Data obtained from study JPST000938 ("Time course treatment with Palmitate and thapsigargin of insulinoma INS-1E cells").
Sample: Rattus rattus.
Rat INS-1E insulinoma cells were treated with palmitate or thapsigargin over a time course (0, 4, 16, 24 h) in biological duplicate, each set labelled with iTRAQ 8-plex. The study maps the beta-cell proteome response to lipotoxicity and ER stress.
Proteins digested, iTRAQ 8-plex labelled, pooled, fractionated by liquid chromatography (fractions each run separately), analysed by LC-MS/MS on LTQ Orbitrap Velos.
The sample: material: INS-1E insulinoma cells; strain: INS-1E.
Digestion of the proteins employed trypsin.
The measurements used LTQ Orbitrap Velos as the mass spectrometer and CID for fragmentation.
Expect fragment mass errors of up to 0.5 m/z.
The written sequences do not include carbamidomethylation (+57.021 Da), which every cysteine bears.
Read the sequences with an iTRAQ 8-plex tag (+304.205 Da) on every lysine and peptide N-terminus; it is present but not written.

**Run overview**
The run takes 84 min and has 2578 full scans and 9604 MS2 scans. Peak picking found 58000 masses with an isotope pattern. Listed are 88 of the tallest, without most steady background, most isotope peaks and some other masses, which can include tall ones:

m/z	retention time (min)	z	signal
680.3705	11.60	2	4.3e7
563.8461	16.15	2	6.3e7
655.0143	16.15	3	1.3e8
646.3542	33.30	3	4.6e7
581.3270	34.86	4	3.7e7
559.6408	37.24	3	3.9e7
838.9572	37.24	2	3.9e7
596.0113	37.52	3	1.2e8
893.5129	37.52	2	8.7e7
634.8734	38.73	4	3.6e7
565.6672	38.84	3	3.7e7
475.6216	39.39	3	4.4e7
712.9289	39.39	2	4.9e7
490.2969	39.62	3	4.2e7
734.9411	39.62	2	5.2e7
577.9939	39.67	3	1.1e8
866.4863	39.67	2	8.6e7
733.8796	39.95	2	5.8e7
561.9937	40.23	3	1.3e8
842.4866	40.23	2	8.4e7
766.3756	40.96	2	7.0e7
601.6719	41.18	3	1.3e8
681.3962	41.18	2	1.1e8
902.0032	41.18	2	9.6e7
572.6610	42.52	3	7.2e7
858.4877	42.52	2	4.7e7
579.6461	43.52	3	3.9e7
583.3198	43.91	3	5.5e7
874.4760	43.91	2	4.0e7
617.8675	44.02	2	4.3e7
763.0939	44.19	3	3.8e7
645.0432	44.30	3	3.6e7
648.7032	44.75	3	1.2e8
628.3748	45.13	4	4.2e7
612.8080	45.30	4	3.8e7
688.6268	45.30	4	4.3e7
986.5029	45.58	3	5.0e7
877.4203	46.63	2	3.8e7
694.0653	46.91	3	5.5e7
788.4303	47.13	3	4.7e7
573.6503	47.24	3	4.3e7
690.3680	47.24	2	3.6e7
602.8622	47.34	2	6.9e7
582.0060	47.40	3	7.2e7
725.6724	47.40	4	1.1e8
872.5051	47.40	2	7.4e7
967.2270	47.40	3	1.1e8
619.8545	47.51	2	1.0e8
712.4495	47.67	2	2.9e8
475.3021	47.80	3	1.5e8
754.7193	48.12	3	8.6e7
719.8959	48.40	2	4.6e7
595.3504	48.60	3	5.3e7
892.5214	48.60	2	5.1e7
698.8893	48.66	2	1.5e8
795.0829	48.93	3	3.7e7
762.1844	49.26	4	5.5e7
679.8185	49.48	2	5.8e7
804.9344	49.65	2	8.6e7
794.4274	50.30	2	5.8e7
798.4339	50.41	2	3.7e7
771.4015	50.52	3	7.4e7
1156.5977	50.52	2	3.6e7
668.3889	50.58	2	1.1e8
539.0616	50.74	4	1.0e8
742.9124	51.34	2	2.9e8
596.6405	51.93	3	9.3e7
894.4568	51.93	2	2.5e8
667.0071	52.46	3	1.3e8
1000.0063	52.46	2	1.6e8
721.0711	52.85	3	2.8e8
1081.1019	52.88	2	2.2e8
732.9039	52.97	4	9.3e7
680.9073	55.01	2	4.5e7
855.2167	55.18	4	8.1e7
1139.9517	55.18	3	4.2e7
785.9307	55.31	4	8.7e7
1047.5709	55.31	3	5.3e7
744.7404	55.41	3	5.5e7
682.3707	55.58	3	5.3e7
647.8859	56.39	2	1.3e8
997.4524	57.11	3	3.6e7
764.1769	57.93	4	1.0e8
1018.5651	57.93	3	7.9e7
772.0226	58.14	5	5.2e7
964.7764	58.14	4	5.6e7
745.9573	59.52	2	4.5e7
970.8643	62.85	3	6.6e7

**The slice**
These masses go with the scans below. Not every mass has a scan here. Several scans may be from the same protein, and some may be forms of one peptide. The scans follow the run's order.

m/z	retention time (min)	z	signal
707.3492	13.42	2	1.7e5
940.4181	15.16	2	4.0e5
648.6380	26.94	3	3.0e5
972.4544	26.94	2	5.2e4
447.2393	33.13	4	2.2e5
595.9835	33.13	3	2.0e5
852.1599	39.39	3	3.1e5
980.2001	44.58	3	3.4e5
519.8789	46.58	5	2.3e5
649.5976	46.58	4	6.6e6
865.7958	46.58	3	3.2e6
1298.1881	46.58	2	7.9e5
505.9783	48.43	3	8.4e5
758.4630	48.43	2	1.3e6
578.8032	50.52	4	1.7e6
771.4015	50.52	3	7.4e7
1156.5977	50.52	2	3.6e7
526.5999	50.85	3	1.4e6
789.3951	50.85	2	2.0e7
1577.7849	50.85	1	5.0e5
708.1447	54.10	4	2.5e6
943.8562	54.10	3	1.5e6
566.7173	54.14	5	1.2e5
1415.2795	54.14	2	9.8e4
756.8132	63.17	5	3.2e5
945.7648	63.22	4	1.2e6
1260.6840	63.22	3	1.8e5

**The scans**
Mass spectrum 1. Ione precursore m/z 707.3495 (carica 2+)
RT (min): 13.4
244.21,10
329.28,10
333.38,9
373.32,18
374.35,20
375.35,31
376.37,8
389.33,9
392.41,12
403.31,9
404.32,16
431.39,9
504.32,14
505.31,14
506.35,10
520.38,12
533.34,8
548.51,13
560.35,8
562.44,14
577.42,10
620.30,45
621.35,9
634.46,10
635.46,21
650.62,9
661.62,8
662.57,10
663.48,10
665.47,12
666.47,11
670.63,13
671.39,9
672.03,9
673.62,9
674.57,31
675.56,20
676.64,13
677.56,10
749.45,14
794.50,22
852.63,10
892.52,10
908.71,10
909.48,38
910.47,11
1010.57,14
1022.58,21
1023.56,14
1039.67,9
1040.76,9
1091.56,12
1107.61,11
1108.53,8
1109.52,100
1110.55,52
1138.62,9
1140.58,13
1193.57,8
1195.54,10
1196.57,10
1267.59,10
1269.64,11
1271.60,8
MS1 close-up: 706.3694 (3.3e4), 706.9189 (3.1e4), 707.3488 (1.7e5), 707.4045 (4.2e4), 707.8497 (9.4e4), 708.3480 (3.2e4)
Peptide candidates:
1) SLCESEQTR [near certain, 99%]
Explained peaks: 375.35 y6++ | 392.41 b1 | 404.32 y3 | 505.31 b2 | 533.34 y4 | 620.30 y5 | 621.35 y5 iso1 | 665.47 b3 | 749.45 y6 | 794.50 b4 | 909.48 y7 | 910.47 y7 iso1 | 1010.57 b6 | 1022.58 y8 | 1023.56 y8 iso1 | 1138.62 b7

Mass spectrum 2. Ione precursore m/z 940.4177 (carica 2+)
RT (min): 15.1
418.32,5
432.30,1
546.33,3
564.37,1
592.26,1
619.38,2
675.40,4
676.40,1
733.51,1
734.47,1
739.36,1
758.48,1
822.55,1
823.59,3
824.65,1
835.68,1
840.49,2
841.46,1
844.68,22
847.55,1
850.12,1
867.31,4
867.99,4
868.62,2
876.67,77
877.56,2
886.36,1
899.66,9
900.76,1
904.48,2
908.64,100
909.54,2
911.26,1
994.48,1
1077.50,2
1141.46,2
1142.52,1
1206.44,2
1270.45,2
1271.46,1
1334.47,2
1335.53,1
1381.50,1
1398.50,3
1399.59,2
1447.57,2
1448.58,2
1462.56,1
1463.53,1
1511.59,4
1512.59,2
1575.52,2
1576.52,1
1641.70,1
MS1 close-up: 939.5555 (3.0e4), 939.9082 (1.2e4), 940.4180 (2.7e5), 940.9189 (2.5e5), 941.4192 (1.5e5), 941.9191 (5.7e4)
Peptide candidates:
1) LQEMM[+31.9898]ATM[+15.9949]CQER [long shot, 20%]
2) LQEM[+31.9898]MATM[+15.9949]CQER [long shot, 20%]
Localization is not certain.
Explained peaks, taking the likeliest candidate: 418.32 b1 | 546.33 b2 | 592.26 y4 | 675.40 b3 | 676.40 b3 iso1 | 1270.45 b8-H2O | 1334.47 y10 | 1335.53 y10 iso1

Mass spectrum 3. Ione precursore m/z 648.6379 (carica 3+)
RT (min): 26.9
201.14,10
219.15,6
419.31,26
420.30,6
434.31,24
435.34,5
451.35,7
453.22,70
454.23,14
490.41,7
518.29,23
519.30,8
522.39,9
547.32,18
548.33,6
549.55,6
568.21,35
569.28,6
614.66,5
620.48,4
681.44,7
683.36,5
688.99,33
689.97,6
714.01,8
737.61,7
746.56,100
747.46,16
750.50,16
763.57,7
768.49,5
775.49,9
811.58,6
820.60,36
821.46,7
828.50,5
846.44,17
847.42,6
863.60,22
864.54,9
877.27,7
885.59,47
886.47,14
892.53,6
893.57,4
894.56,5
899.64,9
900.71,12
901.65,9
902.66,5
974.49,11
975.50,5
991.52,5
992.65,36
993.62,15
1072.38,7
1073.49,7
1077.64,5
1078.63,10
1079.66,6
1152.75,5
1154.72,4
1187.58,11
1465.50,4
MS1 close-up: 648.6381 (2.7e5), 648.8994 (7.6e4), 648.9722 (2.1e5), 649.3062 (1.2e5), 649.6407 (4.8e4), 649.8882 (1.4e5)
Peptide candidates:
1) NVYSSSRYDDYDR [near certain, 99%]
Explained peaks: 419.31 b1 | 420.30 b1 iso1 | 453.22 y3 | 454.23 y3 iso1 | 490.41 a2 | 518.29 b2 | 519.30 b2 iso1 | 568.21 y4 | 569.28 y4 iso1 | 681.44 b3 | 683.36 y5 | 688.99 b9++ | 714.01 y11++ | 746.56 b10++ | 750.50 b4-H2O | 763.57 y12++ | 768.49 b4 | 846.44 y6 | 847.42 y6 iso1 | 885.59 b12++

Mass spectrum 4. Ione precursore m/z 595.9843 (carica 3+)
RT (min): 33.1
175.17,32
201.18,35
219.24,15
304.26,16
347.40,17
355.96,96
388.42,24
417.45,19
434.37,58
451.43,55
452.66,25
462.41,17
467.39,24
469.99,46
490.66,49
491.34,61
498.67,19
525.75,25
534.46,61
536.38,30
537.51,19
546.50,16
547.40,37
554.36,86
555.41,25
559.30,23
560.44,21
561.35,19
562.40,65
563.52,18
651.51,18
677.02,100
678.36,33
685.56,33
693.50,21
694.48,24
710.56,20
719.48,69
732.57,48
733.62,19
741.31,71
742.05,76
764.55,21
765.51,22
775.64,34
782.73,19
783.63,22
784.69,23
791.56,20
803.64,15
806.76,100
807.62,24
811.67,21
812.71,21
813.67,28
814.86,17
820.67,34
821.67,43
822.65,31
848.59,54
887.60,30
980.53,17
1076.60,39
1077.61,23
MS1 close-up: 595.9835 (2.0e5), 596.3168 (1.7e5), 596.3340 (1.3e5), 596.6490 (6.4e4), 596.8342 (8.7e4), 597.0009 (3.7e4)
Peptide candidates:
1) EGVEEIDRHIER [near certain, 99%]
Explained peaks: 175.17 y1 | 304.26 y2 | 355.96 y5++ | 417.45 y3 | 434.37 b1 | 469.99 y7++ | 491.34 b2 | 534.46 y8++ | 554.36 y4 | 555.41 y4 iso1 | 562.40 a3 | 677.02 y11++ | 685.56 b9++ | 710.56 y5 | 719.48 b4 | 742.05 b10++ | 806.76 b11++ | 848.59 b5 | 1076.60 b7 | 1077.61 b7 iso1

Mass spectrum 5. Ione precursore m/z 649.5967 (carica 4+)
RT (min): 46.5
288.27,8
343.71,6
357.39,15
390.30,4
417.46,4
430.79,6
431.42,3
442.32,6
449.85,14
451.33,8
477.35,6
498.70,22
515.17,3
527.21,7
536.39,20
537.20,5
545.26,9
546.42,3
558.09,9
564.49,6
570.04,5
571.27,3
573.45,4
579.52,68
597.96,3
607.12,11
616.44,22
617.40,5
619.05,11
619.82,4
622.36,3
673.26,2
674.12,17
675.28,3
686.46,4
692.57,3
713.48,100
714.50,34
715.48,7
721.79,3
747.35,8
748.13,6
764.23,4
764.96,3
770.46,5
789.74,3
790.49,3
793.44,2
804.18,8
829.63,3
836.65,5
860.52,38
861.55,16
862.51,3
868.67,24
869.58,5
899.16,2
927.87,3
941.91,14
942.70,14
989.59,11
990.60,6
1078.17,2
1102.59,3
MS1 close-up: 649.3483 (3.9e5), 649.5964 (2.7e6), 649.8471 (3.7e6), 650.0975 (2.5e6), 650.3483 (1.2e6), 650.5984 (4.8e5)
Peptide candidates:
1) HEDLKDM[+15.9949]LEFPAQELR [near certain, 99%]
Explained peaks: 288.27 y2 | 343.71 b3++ | 357.39 y6++ | 430.79 y7++ | 442.32 b1 | 536.39 b8+++ | 545.26 y4 | 546.42 y4 iso1 | 579.52 b9+++ | 616.44 y5 | 617.40 y5 iso1 | 674.12 b6++ or y11-H2O++ | 686.46 b3 | 713.48 y6 | 714.50 y6 iso1 | 804.18 b8++ | 860.52 y7 | 861.55 y7 iso1 | 868.67 b9++ | 899.16 y12++ | 941.91 b10++ | 989.59 y8 | 1102.59 y9

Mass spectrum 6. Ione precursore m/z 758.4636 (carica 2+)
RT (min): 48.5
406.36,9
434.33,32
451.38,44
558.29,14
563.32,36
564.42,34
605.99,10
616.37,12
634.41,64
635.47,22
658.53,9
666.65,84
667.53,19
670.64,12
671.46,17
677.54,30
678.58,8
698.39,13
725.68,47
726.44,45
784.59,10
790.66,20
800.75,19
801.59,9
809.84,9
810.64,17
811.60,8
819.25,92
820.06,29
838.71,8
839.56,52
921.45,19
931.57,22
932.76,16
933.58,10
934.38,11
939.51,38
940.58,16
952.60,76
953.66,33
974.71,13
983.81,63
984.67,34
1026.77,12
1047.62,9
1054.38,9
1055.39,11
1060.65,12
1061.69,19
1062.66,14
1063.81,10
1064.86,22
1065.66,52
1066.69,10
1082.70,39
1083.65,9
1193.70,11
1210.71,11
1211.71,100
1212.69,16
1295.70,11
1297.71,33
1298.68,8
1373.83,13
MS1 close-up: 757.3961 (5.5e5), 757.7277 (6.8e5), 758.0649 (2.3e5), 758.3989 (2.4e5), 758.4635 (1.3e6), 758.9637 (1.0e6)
Peptide candidates:
1) EEYLLLK [near certain, 99%]
Explained peaks: 406.36 a1 | 434.33 b1 | 451.38 y1 | 563.32 b2 | 677.54 y3 | 678.58 y3 iso1 | 698.39 a3 | 790.66 y4 | 839.56 b4 | 952.60 b5 | 953.66 y5 | 1047.62 b6-H2O | 1065.66 b6 | 1066.69 b6 iso1 | 1082.70 y6 | 1083.65 y6 iso1

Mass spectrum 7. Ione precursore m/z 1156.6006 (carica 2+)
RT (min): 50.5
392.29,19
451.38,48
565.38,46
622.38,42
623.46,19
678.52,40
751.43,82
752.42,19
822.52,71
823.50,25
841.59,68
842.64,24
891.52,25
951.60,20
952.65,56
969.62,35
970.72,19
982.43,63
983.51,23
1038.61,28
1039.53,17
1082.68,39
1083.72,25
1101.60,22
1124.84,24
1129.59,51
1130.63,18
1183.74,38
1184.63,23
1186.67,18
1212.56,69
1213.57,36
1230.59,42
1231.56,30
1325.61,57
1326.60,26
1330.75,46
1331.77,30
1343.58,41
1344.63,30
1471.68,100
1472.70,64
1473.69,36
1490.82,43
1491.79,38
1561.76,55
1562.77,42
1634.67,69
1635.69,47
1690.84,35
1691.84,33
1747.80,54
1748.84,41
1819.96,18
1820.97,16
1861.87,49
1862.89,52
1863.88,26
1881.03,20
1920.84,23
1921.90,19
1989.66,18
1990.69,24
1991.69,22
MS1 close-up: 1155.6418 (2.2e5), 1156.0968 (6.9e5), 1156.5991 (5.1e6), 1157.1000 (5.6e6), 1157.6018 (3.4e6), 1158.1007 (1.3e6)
Peptide candidates:
1) STEEACFTLQYLNK [near certain, 99%]
Explained peaks: 392.29 b1 | 451.38 y1 | 565.38 y2 | 622.38 b3 | 623.46 b3 iso1 | 678.52 y3 | 751.43 b4 | 752.42 b4 iso1 | 822.52 b5 | 841.59 y4 | 842.64 y4 iso1 | 951.60 y5-H2O | 969.62 y5 | 970.72 y5 iso1 | 982.43 b6 | 983.51 b6 iso1 | 1082.68 y6 | 1083.72 y6 iso1 | 1101.60 a7 | 1129.59 b7 | 1130.63 b7 iso1 | 1183.74 y7 | 1184.63 y7 iso1 | 1212.56 b8-H2O | 1213.57 b8-H2O iso1 | 1230.59 b8 | 1231.56 b8 iso1 | 1325.61 b9-H2O | 1326.60 b9-H2O iso1 | 1330.75 y8 | 1331.77 y8 iso1 | 1343.58 b9 | 1344.63 b9 iso1 | 1471.68 b10 | 1472.70 b10 iso1 | 1490.82 y9 | 1491.79 y9 iso1 | 1561.76 y10 | 1562.77 y10 iso1 | 1634.67 b11 | 1635.69 b11 iso1 | 1690.84 y11 | 1691.84 y11 iso1 | 1747.80 b12 | 1748.84 b12 iso1 | 1819.96 y12 | 1820.97 y12 iso1 | 1861.87 b13 | 1862.89 b13 iso1 | 1920.84 y13 | 1921.90 y13 iso1

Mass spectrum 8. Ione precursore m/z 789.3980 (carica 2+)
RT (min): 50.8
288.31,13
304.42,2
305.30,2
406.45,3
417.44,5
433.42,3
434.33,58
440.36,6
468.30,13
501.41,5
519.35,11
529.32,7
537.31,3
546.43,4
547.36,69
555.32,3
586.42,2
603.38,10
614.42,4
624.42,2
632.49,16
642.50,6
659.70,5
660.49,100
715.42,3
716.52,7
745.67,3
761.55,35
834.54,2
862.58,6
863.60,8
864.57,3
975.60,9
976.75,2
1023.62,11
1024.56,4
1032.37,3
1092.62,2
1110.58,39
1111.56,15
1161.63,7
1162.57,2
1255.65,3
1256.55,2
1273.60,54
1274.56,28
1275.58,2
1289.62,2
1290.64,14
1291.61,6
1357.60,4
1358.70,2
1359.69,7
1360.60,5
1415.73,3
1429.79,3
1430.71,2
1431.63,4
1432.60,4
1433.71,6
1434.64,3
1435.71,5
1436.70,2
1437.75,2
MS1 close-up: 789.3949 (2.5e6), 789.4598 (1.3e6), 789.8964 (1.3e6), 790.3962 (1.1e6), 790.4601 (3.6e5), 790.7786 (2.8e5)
Peptide candidates:
1) YSCFLGEELR [near certain, 99%]
Explained peaks: 288.31 y2 | 417.44 y3 | 440.36 a1 | 468.30 b1 | 529.32 y4-NH3 | 537.31 b2-H2O | 546.43 y4 | 555.32 b2 | 586.42 y5-NH3 | 603.38 y5 | 715.42 b3 | 716.52 y6 | 834.54 a4 | 862.58 b4 | 863.60 y7 | 864.57 y7 iso1 | 975.60 b5 | 976.75 b5 iso1 | 1023.62 y8 | 1024.56 y8 iso1 | 1092.62 y9-H2O | 1110.58 y9 | 1111.56 y9 iso1 | 1161.63 b7 | 1162.57 b7 iso1 | 1290.64 b8 | 1291.61 b8 iso1

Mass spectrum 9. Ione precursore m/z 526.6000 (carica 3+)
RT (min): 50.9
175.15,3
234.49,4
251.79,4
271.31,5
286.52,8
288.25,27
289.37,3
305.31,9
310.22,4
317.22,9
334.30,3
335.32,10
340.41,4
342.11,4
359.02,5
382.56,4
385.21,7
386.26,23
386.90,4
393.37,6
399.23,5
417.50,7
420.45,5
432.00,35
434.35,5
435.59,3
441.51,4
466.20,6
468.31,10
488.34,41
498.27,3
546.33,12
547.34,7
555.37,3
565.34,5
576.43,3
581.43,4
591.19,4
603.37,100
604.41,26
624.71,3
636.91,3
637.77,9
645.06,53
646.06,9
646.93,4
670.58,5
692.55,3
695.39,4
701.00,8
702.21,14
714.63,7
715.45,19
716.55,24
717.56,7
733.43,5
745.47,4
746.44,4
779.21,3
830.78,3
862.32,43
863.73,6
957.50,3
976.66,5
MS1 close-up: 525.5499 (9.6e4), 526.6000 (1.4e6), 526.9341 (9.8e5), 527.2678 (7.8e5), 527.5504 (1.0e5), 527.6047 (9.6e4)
Same neutral mass as scan 8, in a different charge state and at about the same time. The peaks in common include that scan's b1, b2, b3, b4, y2, y4, y5 and y6.
Peptide candidates:
1) YSCFLGEELR [near certain, 99%]
Explained peaks: 175.15 y1 | 288.25 y2 | 432.00 y7++ or b4++ | 468.31 b1 | 488.34 b5++ | 546.33 y4 | 555.37 b2 | 581.43 b7++ | 603.37 y5 | 604.41 y5 iso1 | 702.21 b9++ | 715.45 b3 | 716.55 y6 | 717.56 y6 iso1 | 862.32 b4 | 957.50 b5-H2O

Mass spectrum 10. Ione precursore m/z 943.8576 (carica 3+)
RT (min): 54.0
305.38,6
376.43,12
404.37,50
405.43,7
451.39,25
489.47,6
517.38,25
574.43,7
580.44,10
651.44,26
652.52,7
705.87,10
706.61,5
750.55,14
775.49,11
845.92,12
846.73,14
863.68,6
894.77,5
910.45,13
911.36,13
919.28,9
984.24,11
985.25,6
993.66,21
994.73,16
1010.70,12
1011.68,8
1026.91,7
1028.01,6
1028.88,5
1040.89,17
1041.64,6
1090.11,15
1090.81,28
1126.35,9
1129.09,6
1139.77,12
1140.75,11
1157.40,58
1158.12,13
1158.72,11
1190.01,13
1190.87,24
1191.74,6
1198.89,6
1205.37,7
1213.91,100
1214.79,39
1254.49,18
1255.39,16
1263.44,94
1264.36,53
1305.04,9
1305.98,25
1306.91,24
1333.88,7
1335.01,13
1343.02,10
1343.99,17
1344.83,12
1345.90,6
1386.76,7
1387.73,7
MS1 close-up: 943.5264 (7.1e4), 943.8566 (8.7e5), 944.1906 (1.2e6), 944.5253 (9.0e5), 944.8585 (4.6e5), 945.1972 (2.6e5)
Peptide candidates:
1) VIGSNFAPTVERDEFLVAEK [near certain, 99%]
Explained peaks: 404.37 b1 | 405.43 b1 iso1 | 451.39 y1 | 489.47 a2 | 517.38 b2 | 574.43 b3 | 580.44 y2 | 651.44 y3 | 652.52 y3 iso1 | 750.55 y4 | 775.49 b5 | 845.92 b13++ | 863.68 y5 | 919.28 y13++ | 984.24 b15++ | 993.66 b7 | 994.73 b7 iso1 | 1010.70 y6 | 1011.68 y6 iso1 | 1040.89 b16++ | 1090.11 b17++ | 1139.77 y7 | 1157.40 y18++ | 1190.01 b19++ | 1191.74 b9 | 1213.91 y19++

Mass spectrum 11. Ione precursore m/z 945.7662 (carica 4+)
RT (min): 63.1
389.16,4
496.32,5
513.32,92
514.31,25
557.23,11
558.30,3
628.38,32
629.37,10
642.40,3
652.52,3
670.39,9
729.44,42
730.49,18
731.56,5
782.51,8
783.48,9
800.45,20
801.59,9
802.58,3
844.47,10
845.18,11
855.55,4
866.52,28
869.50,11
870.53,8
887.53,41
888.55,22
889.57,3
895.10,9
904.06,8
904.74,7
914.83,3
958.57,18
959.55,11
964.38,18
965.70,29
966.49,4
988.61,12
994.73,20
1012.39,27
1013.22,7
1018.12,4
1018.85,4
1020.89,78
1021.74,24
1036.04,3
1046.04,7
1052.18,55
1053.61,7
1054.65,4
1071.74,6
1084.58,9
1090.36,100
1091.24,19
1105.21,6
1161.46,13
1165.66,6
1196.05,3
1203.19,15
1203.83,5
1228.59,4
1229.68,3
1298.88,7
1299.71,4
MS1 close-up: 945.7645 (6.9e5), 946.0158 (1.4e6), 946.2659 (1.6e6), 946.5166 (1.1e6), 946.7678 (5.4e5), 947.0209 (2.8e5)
Peptide candidates:
1) RATEQLQTALRDPAALPALCDLLASATDPQIR [very likely, 90%]
Explained peaks: 496.32 y4-NH3 | 513.32 y4 | 514.31 y4 iso1 | 628.38 y5 | 629.37 y5 iso1 | 652.52 b9++ | 729.44 y6 | 730.49 y6 iso1 | 782.51 y7-H2O | 783.48 y7-NH3 | 800.45 y7 | 801.59 y7 iso1 | 844.47 b12++ or y24-H2O+++ | 866.52 b21+++ | 869.50 y8-H2O | 887.53 y8 | 888.55 y8 iso1 | 904.06 b22+++ | 958.57 y9 | 959.55 y9 iso1 | 964.38 y27+++ or b15++ | 1020.89 b16++ | 1053.61 y10-H2O | 1071.74 y10 | 1090.36 b28+++ | 1161.46 b19++ | 1298.88 b21++

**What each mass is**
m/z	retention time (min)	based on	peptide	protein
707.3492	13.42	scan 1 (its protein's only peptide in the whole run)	SLCESEQTR	C11h22orf39 (rests on one peptide)
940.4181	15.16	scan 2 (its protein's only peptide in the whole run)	LQEMM[+31.9898]ATM[+15.9949]CQER (only a guess)	Osgep, if the peptide is right (rests on one peptide)
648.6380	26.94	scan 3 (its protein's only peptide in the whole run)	NVYSSSRYDDYDR	Srsf10 (rests on one peptide)
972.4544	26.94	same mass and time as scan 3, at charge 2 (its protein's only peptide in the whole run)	NVYSSSRYDDYDR	Srsf10 (rests on one peptide)
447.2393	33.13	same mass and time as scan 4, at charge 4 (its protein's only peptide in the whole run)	EGVEEIDRHIER	Prpf38b (rests on one peptide)
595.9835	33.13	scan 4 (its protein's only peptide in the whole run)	EGVEEIDRHIER	Prpf38b (rests on one peptide)
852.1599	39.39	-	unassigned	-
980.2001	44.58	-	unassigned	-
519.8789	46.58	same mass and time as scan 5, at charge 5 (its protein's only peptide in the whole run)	HEDLKDM[+15.9949]LEFPAQELR	Supt5h (rests on one peptide)
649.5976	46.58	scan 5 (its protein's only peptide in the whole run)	HEDLKDM[+15.9949]LEFPAQELR	Supt5h (rests on one peptide)
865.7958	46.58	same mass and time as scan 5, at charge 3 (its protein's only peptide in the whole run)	HEDLKDM[+15.9949]LEFPAQELR	Supt5h (rests on one peptide)
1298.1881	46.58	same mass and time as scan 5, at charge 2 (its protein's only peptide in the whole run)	HEDLKDM[+15.9949]LEFPAQELR	Supt5h (rests on one peptide)
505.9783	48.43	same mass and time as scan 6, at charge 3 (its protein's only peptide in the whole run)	EEYLLLK	Iqgap2 (rests on one peptide)
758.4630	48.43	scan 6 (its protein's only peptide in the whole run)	EEYLLLK	Iqgap2 (rests on one peptide)
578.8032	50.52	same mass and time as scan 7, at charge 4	STEEACFTLQYLNK	Map1b
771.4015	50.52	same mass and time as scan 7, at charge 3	STEEACFTLQYLNK	Map1b
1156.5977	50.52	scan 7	STEEACFTLQYLNK	Map1b
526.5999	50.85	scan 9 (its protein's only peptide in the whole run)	YSCFLGEELR	Emb (rests on one peptide)
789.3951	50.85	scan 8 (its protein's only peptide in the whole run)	YSCFLGEELR	Emb (rests on one peptide)
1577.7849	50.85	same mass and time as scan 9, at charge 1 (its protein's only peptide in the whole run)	YSCFLGEELR	Emb (rests on one peptide)
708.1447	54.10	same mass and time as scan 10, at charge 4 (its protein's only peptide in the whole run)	VIGSNFAPTVERDEFLVAEK	Tubgcp3 (rests on one peptide)
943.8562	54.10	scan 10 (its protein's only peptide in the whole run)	VIGSNFAPTVERDEFLVAEK	Tubgcp3 (rests on one peptide)
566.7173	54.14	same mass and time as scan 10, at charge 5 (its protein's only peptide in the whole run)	VIGSNFAPTVERDEFLVAEK	Tubgcp3 (rests on one peptide)
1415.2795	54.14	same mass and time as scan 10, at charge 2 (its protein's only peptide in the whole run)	VIGSNFAPTVERDEFLVAEK	Tubgcp3 (rests on one peptide)
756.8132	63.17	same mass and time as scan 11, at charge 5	RATEQLQTALRDPAALPALCDLLASATDPQIR	Ipo4
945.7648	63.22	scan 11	RATEQLQTALRDPAALPALCDLLASATDPQIR	Ipo4
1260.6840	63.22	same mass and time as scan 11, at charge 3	RATEQLQTALRDPAALPALCDLLASATDPQIR	Ipo4